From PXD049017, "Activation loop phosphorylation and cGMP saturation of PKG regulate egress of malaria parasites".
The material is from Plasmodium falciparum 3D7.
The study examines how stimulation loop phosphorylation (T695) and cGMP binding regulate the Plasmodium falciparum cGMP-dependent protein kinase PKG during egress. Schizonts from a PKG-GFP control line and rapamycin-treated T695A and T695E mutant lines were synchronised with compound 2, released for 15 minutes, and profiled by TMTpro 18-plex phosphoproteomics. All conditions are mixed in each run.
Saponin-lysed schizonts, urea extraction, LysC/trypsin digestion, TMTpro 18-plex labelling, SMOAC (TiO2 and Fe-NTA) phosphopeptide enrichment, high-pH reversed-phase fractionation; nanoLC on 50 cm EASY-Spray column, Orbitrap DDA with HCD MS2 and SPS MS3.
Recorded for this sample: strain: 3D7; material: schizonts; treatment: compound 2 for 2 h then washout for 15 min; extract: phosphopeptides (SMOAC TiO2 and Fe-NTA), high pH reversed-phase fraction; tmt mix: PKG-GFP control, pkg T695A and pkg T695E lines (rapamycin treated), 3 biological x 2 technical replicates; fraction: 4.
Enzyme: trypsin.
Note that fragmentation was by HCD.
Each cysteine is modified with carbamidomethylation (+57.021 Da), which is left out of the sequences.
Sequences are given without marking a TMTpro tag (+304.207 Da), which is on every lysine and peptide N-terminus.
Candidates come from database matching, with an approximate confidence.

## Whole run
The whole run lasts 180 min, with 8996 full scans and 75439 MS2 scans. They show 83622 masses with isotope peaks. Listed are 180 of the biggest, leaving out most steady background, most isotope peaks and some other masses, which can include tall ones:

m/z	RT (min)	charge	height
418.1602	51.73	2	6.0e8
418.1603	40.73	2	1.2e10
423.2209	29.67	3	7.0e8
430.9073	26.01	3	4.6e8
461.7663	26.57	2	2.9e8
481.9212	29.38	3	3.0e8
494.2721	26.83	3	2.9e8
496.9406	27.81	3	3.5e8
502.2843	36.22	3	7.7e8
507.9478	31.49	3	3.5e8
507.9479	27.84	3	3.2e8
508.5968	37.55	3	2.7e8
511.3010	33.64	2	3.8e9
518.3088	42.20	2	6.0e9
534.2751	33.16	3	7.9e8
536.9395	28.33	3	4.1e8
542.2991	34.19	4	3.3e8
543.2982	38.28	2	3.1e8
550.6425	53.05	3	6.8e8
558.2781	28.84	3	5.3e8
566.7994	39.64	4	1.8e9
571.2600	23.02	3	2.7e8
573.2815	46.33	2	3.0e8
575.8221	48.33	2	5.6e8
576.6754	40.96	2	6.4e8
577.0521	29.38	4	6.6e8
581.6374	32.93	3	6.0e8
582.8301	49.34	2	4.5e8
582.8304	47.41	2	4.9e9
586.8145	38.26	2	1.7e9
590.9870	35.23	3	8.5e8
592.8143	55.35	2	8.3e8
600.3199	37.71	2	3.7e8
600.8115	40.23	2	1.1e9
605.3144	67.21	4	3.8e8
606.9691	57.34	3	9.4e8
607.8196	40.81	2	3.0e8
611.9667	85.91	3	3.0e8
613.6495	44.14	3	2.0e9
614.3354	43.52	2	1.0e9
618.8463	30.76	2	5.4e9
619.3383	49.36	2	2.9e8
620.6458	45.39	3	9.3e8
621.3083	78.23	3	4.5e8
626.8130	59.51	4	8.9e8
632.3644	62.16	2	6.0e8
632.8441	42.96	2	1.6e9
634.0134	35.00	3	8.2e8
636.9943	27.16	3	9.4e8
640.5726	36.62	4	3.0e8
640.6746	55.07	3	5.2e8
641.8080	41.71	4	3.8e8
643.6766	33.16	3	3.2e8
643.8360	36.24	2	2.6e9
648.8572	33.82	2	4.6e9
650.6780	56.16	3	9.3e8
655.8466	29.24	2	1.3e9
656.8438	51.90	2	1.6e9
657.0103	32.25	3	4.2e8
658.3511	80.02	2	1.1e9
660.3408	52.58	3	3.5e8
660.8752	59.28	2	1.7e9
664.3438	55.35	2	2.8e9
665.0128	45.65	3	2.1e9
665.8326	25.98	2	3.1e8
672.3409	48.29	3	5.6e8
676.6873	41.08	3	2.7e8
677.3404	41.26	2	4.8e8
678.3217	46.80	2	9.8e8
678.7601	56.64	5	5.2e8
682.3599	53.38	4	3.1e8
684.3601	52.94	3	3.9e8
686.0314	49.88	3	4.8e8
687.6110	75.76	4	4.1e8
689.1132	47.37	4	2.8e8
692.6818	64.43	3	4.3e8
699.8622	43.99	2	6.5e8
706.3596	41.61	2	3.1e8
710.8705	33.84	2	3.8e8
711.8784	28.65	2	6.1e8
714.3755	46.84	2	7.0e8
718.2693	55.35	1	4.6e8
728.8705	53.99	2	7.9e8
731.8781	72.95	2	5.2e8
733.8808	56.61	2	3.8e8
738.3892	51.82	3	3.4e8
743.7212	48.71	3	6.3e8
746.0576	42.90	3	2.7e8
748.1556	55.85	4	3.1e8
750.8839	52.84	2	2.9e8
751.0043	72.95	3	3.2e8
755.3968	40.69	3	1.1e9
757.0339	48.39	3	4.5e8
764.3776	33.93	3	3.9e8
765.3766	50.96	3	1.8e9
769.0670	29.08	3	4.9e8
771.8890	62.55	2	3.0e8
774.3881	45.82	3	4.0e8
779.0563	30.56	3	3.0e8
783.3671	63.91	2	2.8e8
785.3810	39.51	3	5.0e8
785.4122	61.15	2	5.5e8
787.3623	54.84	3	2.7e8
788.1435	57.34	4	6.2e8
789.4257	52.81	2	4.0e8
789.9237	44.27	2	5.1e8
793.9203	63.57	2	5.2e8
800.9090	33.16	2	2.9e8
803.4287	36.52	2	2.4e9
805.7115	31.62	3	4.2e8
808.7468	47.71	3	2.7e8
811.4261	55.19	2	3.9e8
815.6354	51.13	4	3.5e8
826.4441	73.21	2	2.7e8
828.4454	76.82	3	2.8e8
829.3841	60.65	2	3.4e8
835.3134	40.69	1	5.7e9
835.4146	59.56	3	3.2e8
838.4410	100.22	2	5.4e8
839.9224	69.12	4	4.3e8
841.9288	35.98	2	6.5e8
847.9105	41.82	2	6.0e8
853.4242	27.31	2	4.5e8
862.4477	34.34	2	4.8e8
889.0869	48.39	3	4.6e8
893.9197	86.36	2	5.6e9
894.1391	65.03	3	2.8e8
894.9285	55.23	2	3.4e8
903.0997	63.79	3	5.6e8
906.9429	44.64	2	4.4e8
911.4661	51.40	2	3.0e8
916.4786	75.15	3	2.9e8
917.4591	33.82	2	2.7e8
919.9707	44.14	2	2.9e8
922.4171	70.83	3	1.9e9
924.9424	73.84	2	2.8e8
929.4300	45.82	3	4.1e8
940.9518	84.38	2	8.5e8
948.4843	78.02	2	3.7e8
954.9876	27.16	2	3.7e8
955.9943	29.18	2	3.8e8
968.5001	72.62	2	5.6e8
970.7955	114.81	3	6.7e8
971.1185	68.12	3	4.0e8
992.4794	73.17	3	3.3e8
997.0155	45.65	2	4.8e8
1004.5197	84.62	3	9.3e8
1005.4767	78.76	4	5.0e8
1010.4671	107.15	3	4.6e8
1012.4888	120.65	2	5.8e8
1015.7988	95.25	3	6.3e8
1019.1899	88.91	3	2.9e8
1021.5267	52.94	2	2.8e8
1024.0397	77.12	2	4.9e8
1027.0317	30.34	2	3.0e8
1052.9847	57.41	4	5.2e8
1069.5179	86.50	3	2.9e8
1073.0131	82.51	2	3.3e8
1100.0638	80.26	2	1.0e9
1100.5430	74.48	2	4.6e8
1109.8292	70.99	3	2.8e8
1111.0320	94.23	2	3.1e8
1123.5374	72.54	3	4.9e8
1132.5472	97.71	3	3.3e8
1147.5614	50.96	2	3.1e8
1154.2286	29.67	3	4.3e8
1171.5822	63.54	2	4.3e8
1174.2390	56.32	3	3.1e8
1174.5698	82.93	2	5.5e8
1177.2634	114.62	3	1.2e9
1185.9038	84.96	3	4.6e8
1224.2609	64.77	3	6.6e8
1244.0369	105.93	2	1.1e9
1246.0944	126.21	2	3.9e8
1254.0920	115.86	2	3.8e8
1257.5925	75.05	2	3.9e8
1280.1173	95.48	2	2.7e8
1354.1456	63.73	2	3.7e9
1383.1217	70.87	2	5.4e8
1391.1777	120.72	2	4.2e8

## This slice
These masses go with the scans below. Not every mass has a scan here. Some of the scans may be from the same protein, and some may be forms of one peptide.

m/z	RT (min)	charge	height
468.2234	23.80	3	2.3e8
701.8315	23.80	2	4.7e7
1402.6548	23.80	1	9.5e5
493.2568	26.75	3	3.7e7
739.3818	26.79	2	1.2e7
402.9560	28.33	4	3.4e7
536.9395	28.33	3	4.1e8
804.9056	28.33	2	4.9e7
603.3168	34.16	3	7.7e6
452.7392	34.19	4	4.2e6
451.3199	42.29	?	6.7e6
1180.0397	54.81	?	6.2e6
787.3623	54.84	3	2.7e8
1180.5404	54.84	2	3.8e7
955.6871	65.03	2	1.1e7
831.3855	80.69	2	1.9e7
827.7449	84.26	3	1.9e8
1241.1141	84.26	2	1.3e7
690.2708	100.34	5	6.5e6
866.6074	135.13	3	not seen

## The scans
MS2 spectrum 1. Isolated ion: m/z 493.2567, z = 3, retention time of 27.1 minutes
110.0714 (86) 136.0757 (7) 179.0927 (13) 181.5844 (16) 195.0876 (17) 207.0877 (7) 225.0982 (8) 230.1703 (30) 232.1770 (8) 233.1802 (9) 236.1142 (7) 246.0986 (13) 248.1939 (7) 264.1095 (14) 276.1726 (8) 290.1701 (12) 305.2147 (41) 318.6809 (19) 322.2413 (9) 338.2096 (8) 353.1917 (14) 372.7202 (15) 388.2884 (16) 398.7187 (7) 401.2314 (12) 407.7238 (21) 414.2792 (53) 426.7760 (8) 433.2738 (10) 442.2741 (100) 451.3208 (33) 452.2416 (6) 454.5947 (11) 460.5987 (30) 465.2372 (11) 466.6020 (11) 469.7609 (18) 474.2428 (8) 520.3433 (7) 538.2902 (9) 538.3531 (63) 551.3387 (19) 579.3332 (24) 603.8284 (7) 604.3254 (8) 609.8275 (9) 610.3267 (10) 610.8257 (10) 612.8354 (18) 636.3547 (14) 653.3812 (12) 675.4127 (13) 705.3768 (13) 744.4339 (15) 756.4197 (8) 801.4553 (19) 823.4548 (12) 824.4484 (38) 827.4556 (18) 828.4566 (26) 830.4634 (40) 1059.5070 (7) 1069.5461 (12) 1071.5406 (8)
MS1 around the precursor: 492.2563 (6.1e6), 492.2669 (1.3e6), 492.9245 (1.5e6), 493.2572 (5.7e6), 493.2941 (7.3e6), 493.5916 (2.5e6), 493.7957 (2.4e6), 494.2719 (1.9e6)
Fragment matches: 451.3208 [y1]; 538.3531 [y2]; 675.4127 [y3]; 338.2096 [y3^2+]; 442.2741 [b1]; 579.3332 [b2]; 290.1701 [b2^2+]; 636.3547 [b3]; 318.6809 [b3^2+]; 520.3433 [y2-18]; 744.4339 [y4-98]; 372.7202 [y4-98^2+]; 801.4553 [y5-98]; 401.2314 [y5-98^2+]; 469.7609 [y6-98^2+]; 705.3768 [b4-98]; 353.1917 [b4-98^2+]; 465.2372 [b6-98^2+]; 414.2792 [a1]; 551.3387 [a2]; 460.5987 [prec-98^3+]; 195.0876 [internal HG]; 207.0877 [internal HS-18]; 225.0982 [internal HS]; 110.0714 [imm(H)]; 305.2147 [tag ion]
Proposed peptides:
1. HHGS[Phospho]HSK (very high)
Source protein: RNA-binding protein, putative (PF3D7_1110400, Q8IIQ7)

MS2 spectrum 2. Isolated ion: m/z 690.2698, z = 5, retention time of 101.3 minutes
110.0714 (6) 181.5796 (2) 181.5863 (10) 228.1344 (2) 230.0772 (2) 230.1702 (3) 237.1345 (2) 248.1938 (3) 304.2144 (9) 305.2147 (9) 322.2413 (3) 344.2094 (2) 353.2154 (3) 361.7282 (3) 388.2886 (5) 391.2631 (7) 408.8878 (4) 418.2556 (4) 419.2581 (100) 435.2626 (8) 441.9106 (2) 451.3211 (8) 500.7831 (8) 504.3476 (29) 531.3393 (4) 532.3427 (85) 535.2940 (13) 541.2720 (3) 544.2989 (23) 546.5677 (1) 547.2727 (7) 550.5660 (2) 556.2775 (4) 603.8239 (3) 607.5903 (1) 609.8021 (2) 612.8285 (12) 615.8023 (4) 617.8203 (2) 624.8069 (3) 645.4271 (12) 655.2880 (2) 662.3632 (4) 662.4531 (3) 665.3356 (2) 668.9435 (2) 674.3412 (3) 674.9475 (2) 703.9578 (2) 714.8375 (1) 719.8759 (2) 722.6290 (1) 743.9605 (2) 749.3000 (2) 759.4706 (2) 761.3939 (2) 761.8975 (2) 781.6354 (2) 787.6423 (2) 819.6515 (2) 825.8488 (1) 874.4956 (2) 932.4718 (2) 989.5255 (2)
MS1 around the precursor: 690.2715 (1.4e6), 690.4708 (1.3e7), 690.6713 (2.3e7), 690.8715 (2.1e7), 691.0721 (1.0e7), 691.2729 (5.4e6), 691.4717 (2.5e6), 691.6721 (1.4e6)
Fragment matches: none made
Proposed peptides: no peptide assigned

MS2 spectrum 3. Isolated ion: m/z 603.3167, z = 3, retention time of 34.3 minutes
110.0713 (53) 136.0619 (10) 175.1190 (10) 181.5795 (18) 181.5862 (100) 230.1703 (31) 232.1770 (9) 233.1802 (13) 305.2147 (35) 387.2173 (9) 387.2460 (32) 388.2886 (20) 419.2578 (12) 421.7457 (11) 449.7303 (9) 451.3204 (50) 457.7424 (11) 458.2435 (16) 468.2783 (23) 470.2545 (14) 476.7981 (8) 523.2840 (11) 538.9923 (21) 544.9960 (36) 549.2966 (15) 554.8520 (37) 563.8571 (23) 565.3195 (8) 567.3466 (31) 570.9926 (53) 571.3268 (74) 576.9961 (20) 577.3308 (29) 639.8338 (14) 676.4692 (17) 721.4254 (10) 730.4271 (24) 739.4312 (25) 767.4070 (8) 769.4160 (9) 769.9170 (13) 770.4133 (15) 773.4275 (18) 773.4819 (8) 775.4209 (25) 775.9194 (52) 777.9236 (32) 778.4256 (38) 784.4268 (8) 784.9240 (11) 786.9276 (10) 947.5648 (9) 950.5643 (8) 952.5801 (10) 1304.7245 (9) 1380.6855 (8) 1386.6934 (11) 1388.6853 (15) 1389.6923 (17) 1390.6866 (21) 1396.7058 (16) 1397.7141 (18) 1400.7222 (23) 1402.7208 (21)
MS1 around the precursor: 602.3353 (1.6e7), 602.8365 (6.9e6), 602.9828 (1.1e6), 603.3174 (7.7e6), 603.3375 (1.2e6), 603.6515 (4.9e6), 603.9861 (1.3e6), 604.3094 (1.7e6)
Fragment matches: 451.3204 [y1]; 1389.6923 [y8]; 419.2578 [b1]; 457.7424 [b5^2+]; 952.5801 [y5-98]; 476.7981 [y5-98^2+]; 110.0713 [imm(H)]; 305.2147 [tag ion]; 1390.6866 [y8 isotope]
Proposed peptides:
1. NSHDRLS[Phospho]YK (moderate)
2. NSHDRLSY[Phospho]K (very low)
The site of the modification is ambiguous.
Source protein: RNA-binding protein, putative (PF3D7_1110400, Q8IIQ7)

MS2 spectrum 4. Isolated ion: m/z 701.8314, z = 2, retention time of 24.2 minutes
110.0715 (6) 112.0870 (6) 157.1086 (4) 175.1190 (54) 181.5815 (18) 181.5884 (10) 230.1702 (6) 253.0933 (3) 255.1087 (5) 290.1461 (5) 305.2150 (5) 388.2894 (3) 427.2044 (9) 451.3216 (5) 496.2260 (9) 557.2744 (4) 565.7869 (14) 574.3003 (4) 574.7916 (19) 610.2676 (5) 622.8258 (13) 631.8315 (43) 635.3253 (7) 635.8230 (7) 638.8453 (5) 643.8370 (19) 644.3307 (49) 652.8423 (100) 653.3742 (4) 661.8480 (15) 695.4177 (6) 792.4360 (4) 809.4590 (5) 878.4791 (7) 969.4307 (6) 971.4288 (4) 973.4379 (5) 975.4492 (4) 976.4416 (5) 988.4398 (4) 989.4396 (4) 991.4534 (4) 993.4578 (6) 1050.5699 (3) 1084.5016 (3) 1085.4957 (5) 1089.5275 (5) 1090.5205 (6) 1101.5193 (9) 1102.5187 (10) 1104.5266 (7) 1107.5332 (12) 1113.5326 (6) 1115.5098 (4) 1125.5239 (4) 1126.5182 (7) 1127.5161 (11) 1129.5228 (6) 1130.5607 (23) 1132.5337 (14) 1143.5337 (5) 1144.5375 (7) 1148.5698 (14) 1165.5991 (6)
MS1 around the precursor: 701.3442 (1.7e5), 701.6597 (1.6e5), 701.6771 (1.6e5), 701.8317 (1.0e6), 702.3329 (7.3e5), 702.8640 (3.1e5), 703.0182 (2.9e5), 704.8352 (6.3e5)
Fragment matches: 175.1190 [y1]; 290.1461 [y2]; 427.2044 [y3]; 695.4177 [b3]; 809.4590 [b4]; 157.1086 [y1-18]; 496.2260 [y4-98]; 610.2676 [y5-98]; 792.4360 [b4-17]; 878.4791 [b5-98]; 1130.5607 [b7-98]; 565.7869 [b7-98^2+]; 652.8423 [prec-98^2+]; 110.0715 [imm(H)]; 112.0870 [imm(R-17)]; 305.2150 [tag ion]
Proposed peptides:
1. SFRNS[Phospho]HDR (very high)
Source protein: RNA-binding protein, putative (PF3D7_1110400, Q8IIQ7)

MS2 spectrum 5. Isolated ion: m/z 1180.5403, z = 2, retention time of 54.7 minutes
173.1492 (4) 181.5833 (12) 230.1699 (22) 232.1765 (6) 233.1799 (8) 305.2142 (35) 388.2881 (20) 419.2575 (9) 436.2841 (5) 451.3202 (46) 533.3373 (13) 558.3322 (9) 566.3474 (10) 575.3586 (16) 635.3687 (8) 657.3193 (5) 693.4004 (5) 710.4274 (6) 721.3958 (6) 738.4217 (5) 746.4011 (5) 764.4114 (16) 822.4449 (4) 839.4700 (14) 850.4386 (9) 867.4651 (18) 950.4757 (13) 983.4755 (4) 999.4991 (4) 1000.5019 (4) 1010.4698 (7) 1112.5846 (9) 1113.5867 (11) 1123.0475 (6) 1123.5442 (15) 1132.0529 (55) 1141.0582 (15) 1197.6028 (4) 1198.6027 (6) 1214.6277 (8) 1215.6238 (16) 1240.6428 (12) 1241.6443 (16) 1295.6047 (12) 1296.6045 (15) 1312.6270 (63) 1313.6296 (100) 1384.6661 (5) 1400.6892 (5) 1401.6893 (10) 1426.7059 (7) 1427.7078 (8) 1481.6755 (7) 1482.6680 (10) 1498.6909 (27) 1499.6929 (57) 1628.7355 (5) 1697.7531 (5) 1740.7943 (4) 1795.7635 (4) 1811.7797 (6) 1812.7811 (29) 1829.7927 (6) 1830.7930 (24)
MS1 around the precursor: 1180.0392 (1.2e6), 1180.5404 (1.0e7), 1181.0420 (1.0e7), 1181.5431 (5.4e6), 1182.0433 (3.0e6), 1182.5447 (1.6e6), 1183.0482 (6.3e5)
Fragment matches: 451.3202 [y1]; 566.3474 [y2]; 419.2575 [b1]; 575.3586 [b2]; 738.4217 [b3]; 867.4651 [b4]; 1197.6028 [b7]; 1312.6270 [b8]; 1498.6909 [b10]; 635.3687 [y3-98]; 764.4114 [y4-98]; 950.4757 [y6-98]; 558.3322 [b2-17]; 721.3958 [b3-17]; 850.4386 [b4-17]; 1010.4698 [b5-17]; 1123.5442 [b6-17]; 1295.6047 [b8-17]; 1481.6755 [b10-17]; 1811.7797 [b13-98]; 710.4274 [a3]; 839.4700 [a4]; 305.2142 [tag ion]; 1198.6027 [b7 isotope]; 1296.6045 [b8-17 isotope]; 1313.6296 [b8 isotope]; 1482.6680 [b10-17 isotope]
Proposed peptides:
1. NRYECLGDADES[Phospho]DK (very high)
Source protein: RNA-binding protein, putative (PF3D7_1110400, Q8IIQ7)

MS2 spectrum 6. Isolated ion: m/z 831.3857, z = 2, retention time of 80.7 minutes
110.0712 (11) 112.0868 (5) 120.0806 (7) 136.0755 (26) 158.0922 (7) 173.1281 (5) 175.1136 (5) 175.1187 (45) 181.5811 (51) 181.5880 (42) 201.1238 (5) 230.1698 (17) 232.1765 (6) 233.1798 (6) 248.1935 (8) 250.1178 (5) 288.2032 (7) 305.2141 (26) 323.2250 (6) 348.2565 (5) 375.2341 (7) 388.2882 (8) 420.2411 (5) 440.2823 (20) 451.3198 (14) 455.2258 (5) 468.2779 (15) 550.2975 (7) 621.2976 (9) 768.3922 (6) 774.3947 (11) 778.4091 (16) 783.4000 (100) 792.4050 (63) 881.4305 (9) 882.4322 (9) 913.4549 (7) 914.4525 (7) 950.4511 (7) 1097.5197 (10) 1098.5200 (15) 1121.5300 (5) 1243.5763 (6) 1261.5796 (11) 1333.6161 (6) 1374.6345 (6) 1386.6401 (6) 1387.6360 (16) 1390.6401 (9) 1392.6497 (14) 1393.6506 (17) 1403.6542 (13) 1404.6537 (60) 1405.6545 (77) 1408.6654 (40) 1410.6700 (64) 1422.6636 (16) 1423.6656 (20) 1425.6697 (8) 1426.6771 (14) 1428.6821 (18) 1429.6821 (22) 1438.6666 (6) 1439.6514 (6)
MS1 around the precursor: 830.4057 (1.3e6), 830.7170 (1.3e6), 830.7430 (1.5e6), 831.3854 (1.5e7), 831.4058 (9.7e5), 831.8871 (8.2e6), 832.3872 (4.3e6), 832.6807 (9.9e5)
Fragment matches: 175.1187 [y1]; 288.2032 [y2]; 375.2341 [y3]; 468.2779 [b1]; 158.0922 [y1-17]; 440.2823 [a1]; 112.0868 [imm(R-17)]; 120.0806 [imm(F)]; 136.0755 [imm(Y)]; 305.2141 [tag ion]
Proposed peptides:
1. YFS[Phospho]NNYNSLR (moderate)
2. YFSNNY[Phospho]NSLR (very low)
The site of the modification is ambiguous.
Source protein: RNA-binding protein, putative (PF3D7_1110400, Q8IIQ7)

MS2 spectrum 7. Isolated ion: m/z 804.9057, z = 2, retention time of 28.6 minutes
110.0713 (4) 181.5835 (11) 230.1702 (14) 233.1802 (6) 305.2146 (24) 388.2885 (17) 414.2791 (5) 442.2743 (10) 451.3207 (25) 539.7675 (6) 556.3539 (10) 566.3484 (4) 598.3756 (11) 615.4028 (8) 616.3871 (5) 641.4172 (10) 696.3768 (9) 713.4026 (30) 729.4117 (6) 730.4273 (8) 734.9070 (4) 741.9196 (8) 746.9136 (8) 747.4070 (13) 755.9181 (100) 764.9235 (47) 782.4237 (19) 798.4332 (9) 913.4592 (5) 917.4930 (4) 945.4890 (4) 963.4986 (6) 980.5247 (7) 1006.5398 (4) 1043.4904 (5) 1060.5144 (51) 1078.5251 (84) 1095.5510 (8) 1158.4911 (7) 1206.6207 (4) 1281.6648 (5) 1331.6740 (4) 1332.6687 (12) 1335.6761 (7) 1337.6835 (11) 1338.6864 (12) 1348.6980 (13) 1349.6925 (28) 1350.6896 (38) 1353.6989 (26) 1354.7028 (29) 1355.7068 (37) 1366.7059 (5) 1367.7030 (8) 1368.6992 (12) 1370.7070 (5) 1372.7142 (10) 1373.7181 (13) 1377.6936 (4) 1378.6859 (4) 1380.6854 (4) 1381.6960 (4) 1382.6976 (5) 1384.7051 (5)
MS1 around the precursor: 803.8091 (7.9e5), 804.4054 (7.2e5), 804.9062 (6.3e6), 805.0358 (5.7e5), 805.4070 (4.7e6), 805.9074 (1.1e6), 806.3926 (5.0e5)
Fragment matches: 451.3207 [y1]; 566.3484 [y2]; 729.4117 [y3]; 442.2743 [b1]; 598.3756 [b2]; 713.4026 [b3]; 1158.4911 [b6]; 798.4332 [y4-98]; 913.4592 [y5-98]; 696.3768 [b3-17]; 782.4237 [b4-98]; 945.4890 [b5-98]; 1060.5144 [b6-98]; 414.2791 [a1]; 755.9181 [prec-98^2+]; 110.0713 [imm(H)]; 305.2146 [tag ion]
Proposed peptides:
1. HRDS[Phospho]YDK (very high)
Source protein: RNA-binding protein, putative (PF3D7_1110400, Q8IIQ7)

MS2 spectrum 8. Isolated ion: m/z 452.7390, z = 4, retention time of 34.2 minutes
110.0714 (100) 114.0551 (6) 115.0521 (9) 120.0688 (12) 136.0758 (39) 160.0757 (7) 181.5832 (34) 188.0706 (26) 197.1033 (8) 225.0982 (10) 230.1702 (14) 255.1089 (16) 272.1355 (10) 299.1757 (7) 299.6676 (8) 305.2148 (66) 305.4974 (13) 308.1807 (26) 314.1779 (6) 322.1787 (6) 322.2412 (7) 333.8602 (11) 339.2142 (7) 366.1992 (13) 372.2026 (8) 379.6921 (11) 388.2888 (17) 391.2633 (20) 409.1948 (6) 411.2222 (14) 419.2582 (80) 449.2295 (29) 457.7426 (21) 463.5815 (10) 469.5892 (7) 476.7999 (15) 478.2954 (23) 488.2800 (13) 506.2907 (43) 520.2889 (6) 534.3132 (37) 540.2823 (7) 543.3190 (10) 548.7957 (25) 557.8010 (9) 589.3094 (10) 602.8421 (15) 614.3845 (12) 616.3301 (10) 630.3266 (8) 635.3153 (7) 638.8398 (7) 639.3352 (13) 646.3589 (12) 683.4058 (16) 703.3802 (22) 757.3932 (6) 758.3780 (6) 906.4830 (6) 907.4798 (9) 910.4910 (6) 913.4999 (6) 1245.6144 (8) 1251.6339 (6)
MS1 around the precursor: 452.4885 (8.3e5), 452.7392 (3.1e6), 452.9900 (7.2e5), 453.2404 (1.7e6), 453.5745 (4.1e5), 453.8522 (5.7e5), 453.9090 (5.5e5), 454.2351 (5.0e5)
Fragment matches: 614.3845 [y2]; 419.2582 [b1]; 506.2907 [b2]; 322.1787 [b3^2+]; 758.3780 [b4]; 379.6921 [b4^2+]; 457.7426 [b5^2+]; 305.4974 [b5^3+]; 683.4058 [y3-98]; 476.7999 [y5-98^2+]; 534.3132 [y6-98^2+]; 602.8421 [y7-98^2+]; 646.3589 [y8-98^2+]; 488.2800 [b2-18]; 449.2295 [b5-17^2+]; 548.7957 [b7-98^2+]; 630.3266 [b8-98^2+]; 391.2633 [a1]; 478.2954 [a2]; 197.1033 [internal SH-28]; 225.0982 [internal SH]; 272.1355 [internal DR]; 409.1948 [internal HDR]; 110.0714 [imm(H)]; 136.0758 [imm(Y)]; 305.2148 [tag ion]
Proposed peptides:
1. NSHDRLS[Phospho]YK (very high)
Source protein: RNA-binding protein, putative (PF3D7_1110400, Q8IIQ7)

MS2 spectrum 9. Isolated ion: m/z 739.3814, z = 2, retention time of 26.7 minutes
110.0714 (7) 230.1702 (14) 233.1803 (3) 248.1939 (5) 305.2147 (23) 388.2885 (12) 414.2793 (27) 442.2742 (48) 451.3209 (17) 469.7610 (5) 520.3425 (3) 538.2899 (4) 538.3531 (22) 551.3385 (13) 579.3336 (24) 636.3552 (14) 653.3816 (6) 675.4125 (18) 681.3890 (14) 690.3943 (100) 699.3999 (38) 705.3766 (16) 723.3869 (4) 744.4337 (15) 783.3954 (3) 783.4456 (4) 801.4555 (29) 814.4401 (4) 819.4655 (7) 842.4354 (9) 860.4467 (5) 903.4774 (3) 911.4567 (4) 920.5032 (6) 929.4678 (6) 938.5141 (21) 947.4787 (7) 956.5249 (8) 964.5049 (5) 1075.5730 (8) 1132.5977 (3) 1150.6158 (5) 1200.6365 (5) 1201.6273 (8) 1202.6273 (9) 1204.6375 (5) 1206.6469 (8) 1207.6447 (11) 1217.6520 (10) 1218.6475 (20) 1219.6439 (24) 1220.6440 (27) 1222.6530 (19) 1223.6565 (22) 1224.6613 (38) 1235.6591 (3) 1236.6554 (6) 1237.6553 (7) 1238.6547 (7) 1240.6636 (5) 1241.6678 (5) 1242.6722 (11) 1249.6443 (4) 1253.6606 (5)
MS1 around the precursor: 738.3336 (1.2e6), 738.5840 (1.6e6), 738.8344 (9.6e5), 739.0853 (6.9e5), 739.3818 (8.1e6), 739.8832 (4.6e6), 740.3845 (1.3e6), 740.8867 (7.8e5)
The same neutral mass as scan 1, at another charge and at about the same time. The peaks in common include that scan's b1, b2, b3, y1, y2 and y3.
Fragment matches: 451.3209 [y1]; 538.3531 [y2]; 675.4125 [y3]; 442.2742 [b1]; 579.3336 [b2]; 636.3552 [b3]; 520.3425 [y2-18]; 744.4337 [y4-98]; 801.4555 [y5-98]; 938.5141 [y6-98]; 469.7610 [y6-98^2+]; 705.3766 [b4-98]; 842.4354 [b5-98]; 929.4678 [b6-98]; 414.2793 [a1]; 551.3385 [a2]; 690.3943 [prec-98^2+]; 110.0714 [imm(H)]; 305.2147 [tag ion]
Proposed peptides:
1. HHGS[Phospho]HSK (high)
2. HHGSHS[Phospho]K (very low)
The site of the modification is ambiguous.
Source protein: RNA-binding protein, putative (PF3D7_1110400, Q8IIQ7)

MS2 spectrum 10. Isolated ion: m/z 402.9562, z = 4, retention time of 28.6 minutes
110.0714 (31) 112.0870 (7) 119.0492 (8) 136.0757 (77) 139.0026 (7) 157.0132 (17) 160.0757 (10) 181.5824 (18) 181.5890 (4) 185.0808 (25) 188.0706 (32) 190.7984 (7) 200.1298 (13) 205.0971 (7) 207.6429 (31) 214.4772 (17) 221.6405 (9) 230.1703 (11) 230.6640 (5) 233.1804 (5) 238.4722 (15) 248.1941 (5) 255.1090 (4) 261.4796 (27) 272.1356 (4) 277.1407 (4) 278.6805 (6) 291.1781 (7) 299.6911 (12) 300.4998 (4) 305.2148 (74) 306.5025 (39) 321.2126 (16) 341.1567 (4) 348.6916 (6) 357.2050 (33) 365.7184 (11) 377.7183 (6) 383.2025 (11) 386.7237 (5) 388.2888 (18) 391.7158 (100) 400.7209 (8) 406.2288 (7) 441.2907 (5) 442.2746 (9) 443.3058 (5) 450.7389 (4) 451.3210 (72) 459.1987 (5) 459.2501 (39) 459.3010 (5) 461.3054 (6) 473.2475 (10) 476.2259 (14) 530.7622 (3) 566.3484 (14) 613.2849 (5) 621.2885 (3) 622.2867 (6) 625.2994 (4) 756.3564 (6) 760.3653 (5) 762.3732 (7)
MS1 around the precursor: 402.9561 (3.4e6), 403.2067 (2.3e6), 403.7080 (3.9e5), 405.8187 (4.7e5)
Same neutral mass as scan 7, at another charge and at about the same time. Shared peaks include that scan's b1, y1 and y2.
Fragment matches: 451.3210 [y1]; 566.3484 [y2]; 442.2746 [b1]; 221.6405 [b1^2+]; 299.6911 [b2^2+]; 200.1298 [b2^3+]; 357.2050 [b3^2+]; 238.4722 [b3^3+]; 291.1781 [b2-17^2+]; 348.6916 [b3-17^2+]; 391.7158 [b4-98^2+]; 473.2475 [b5-98^2+]; 530.7622 [b6-98^2+]; 272.1356 [internal RD]; 110.0714 [imm(H)]; 112.0870 [imm(R-17)]; 136.0757 [imm(Y)]; 305.2148 [tag ion]
Proposed peptides:
1. HRDS[Phospho]YDK (high)
Source protein: RNA-binding protein, putative (PF3D7_1110400, Q8IIQ7)

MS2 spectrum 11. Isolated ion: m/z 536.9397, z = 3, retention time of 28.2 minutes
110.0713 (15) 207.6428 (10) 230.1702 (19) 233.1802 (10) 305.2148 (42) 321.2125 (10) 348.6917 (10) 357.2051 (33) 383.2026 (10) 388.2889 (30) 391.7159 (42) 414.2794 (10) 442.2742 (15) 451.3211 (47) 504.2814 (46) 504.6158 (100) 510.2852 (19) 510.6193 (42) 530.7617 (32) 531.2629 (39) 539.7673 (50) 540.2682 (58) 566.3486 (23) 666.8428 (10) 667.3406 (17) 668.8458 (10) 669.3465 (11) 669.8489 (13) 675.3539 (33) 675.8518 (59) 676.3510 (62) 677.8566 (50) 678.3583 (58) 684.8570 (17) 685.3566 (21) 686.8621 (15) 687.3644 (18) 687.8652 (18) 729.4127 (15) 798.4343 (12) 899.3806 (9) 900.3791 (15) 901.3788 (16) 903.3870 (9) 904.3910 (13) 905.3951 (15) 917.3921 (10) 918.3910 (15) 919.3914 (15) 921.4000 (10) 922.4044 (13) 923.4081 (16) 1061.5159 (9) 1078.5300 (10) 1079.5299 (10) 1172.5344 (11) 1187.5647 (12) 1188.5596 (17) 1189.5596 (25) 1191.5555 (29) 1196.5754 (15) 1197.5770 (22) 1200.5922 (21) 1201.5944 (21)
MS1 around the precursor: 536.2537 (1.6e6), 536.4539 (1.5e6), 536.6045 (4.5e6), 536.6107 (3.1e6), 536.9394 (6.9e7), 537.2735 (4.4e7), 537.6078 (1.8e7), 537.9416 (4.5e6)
Same neutral mass as scan 7, at another charge and at about the same time. Shared peaks include that scan's b1, y1, y2 and y3.
Fragment matches: 451.3211 [y1]; 566.3486 [y2]; 729.4127 [y3]; 442.2742 [b1]; 357.2051 [b3^2+]; 798.4343 [y4-98]; 348.6917 [b3-17^2+]; 391.7159 [b4-98^2+]; 530.7617 [b6-98^2+]; 414.2794 [a1]; 504.2814 [prec-98^3+]; 531.2629 [prec-17^3+]; 110.0713 [imm(H)]; 305.2148 [tag ion]
Proposed peptides:
1. HRDS[Phospho]YDK (high)
Source protein: RNA-binding protein, putative (PF3D7_1110400, Q8IIQ7)

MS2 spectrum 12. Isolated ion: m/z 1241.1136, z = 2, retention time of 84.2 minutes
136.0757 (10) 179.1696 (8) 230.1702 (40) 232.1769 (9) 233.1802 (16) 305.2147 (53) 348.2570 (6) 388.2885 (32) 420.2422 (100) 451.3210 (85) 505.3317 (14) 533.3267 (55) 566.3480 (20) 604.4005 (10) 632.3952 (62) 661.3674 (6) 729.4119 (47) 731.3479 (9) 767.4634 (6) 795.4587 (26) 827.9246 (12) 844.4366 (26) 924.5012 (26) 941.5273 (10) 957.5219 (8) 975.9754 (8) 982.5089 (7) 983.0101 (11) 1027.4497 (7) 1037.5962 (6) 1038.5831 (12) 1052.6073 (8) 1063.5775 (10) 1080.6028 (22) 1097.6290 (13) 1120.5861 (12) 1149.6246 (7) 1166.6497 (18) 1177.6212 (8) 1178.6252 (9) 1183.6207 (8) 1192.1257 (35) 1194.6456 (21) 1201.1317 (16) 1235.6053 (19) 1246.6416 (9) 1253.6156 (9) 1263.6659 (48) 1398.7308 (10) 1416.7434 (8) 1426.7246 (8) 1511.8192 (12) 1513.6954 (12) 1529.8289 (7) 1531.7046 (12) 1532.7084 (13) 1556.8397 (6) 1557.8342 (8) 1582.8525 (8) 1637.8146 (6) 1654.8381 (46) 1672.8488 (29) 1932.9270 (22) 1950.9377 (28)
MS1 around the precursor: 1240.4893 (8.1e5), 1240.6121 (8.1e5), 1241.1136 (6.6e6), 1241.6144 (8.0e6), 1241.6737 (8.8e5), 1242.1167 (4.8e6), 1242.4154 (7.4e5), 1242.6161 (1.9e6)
Fragment matches: 451.3210 [y1]; 566.3480 [y2]; 729.4119 [y3]; 844.4366 [y4]; 957.5219 [y5]; 1120.5861 [y6]; 420.2422 [b1]; 533.3267 [b2]; 632.3952 [b3]; 795.4587 [b4]; 924.5012 [b5]; 1080.6028 [b6]; 1194.6456 [b7]; 982.5089 [y13-98^2+]; 1063.5775 [b6-17]; 1177.6212 [b7-17]; 1263.6659 [b8-98]; 1426.7246 [b9-98]; 1654.8381 [b11-98]; 827.9246 [b11-98^2+]; 1932.9270 [b13-98]; 505.3317 [a2]; 604.4005 [a3]; 767.4634 [a4]; 1052.6073 [a6]; 1166.6497 [a7]; 1192.1257 [prec-98^2+]; 136.0757 [imm(Y)]; 305.2147 [tag ion]; 983.0101 [y13-98^2+ isotope]; 1178.6252 [b7-17 isotope]
Proposed peptides:
1. DIVYERNS[Phospho]YIDYDK (very high)
Source protein: RNA-binding protein, putative (PF3D7_1110400, Q8IIQ7)

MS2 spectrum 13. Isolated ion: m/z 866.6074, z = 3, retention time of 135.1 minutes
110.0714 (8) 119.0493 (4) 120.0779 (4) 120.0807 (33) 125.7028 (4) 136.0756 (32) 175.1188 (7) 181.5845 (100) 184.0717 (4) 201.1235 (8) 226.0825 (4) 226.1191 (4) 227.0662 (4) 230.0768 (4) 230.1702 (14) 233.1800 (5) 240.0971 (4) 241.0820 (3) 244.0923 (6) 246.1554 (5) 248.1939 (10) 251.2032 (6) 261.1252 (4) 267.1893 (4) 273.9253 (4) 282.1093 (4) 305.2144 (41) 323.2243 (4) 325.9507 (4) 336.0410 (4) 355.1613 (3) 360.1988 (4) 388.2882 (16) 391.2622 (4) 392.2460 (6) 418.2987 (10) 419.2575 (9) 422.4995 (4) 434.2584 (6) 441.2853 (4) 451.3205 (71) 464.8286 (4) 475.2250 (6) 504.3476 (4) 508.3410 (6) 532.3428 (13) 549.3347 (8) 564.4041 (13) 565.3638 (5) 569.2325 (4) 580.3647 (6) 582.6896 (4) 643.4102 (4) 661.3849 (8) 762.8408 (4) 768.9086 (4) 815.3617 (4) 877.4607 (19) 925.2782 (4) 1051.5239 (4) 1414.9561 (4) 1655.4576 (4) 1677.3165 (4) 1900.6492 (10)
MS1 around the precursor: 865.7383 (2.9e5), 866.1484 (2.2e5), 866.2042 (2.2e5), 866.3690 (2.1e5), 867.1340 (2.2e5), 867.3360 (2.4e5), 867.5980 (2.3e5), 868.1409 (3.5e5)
Fragment matches: none made
Proposed peptides: no confident match

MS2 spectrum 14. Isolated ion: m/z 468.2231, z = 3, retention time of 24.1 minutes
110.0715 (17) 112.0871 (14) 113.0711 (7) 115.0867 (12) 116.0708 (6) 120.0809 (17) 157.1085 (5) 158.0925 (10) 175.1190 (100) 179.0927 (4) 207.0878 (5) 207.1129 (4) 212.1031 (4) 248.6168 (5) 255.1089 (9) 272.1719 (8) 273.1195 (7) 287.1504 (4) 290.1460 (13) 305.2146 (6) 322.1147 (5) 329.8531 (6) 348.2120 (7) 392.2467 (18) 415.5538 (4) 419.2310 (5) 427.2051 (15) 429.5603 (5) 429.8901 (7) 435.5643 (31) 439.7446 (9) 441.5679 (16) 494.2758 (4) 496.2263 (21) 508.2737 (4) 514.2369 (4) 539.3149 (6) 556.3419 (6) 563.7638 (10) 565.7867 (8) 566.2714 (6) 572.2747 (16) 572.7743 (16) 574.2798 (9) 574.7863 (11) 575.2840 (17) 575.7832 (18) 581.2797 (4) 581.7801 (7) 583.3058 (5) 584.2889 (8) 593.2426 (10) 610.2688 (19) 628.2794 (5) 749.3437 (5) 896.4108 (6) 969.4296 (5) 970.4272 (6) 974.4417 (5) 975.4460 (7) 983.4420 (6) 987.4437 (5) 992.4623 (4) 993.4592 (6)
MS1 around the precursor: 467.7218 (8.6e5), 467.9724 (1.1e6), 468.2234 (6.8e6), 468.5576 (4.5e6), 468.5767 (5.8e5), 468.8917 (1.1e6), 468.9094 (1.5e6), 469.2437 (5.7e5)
The same neutral mass as scan 4, at another charge and at about the same time. Shared peaks include scan 4's y1, y2 and y3.
Fragment matches: 175.1190 [y1]; 290.1460 [y2]; 427.2051 [y3]; 392.2467 [b1]; 539.3149 [b2]; 348.2120 [b3^2+]; 157.1085 [y1-18]; 158.0925 [y1-17]; 273.1195 [y2-17]; 496.2263 [y4-98]; 248.6168 [y4-98^2+]; 610.2688 [y5-98]; 439.7446 [b5-98^2+]; 508.2737 [b6-98^2+]; 565.7867 [b7-98^2+]; 435.5643 [prec-98^3+]; 110.0715 [imm(H)]; 112.0871 [imm(R-17)]; 120.0809 [imm(F)]; 305.2146 [tag ion]
Proposed peptides:
1. SFRNS[Phospho]HDR (very high)
Source protein: RNA-binding protein, putative (PF3D7_1110400, Q8IIQ7)

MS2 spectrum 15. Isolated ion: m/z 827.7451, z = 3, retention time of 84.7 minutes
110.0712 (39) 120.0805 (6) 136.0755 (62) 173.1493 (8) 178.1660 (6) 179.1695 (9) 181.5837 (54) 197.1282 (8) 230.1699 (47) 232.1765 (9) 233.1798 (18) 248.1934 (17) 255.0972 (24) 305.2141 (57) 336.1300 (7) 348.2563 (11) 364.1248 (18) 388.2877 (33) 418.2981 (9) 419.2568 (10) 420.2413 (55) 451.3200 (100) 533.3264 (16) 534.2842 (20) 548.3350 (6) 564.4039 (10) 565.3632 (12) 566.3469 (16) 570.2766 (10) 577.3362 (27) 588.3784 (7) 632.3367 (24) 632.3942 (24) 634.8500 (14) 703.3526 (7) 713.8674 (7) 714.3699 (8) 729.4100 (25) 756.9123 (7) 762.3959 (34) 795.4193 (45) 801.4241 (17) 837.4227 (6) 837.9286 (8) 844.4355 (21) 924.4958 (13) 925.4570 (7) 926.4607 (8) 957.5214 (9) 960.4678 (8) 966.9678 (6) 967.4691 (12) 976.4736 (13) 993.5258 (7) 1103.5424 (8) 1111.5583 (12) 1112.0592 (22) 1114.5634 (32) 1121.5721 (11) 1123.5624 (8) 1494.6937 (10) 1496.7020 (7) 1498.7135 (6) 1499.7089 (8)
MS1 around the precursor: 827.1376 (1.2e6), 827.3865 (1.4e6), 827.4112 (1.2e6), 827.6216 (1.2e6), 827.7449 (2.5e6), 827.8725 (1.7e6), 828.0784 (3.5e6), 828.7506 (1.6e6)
The same neutral mass as scan 12, in a different charge state and at about the same time. Shared peaks include that scan's b2, b3, b5, y1, y2, y3, y4 and y5.
Fragment matches: 451.3200 [y1]; 566.3469 [y2]; 729.4100 [y3]; 844.4355 [y4]; 957.5214 [y5]; 420.2413 [b1]; 533.3264 [b2]; 632.3942 [b3]; 924.4958 [b5]; 548.3350 [y2-18]; 632.3367 [b8-98^2+]; 713.8674 [b9-98^2+]; 966.9678 [b13-98^2+]; 136.0755 [imm(Y)]; 305.2141 [tag ion]; 714.3699 [b9-98^2+ isotope]; 967.4691 [b13-98^2+ isotope]
Proposed peptides:
1. DIVYERNS[Phospho]YIDYDK (very high)
Source protein: RNA-binding protein, putative (PF3D7_1110400, Q8IIQ7)

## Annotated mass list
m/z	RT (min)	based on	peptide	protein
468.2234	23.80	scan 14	SFRNS[Phospho]HDR	RNA-binding protein, putative (Q8IIQ7)
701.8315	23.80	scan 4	SFRNS[Phospho]HDR	RNA-binding protein, putative (Q8IIQ7)
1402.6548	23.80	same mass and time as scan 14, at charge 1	SFRNS[Phospho]HDR	RNA-binding protein, putative (Q8IIQ7)
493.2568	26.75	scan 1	HHGS[Phospho]HSK	RNA-binding protein, putative (Q8IIQ7)
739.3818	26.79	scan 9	HHGS[Phospho]HSK (site uncertain)	RNA-binding protein, putative (Q8IIQ7)
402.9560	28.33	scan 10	HRDS[Phospho]YDK	RNA-binding protein, putative (Q8IIQ7)
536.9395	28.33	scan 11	HRDS[Phospho]YDK	RNA-binding protein, putative (Q8IIQ7)
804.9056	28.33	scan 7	HRDS[Phospho]YDK	RNA-binding protein, putative (Q8IIQ7)
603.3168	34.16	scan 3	NSHDRLS[Phospho]YK (site uncertain)	RNA-binding protein, putative (Q8IIQ7)
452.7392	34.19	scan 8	NSHDRLS[Phospho]YK	RNA-binding protein, putative (Q8IIQ7)
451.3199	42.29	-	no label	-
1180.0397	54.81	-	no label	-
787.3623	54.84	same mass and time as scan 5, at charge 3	NRYECLGDADES[Phospho]DK	RNA-binding protein, putative (Q8IIQ7)
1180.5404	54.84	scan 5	NRYECLGDADES[Phospho]DK	RNA-binding protein, putative (Q8IIQ7)
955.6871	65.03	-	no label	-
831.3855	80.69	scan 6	YFS[Phospho]NNYNSLR (site uncertain)	RNA-binding protein, putative (Q8IIQ7)
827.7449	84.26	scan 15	DIVYERNS[Phospho]YIDYDK	RNA-binding protein, putative (Q8IIQ7)
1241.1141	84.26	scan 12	DIVYERNS[Phospho]YIDYDK	RNA-binding protein, putative (Q8IIQ7)
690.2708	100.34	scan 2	no label	-
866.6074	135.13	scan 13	no label	-

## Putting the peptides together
- Scans 1, 3, 4, 5, 6, 7, 8, 9, 10, 11, 12, 14 and 15: 7 peptides of RNA-binding protein, putative (PF3D7_1110400, Q8IIQ7). These scans cover residues 1334-1352, 1362-1375, 1380-1389, 1396-1402 and 1470-1483 of its 1483 residues.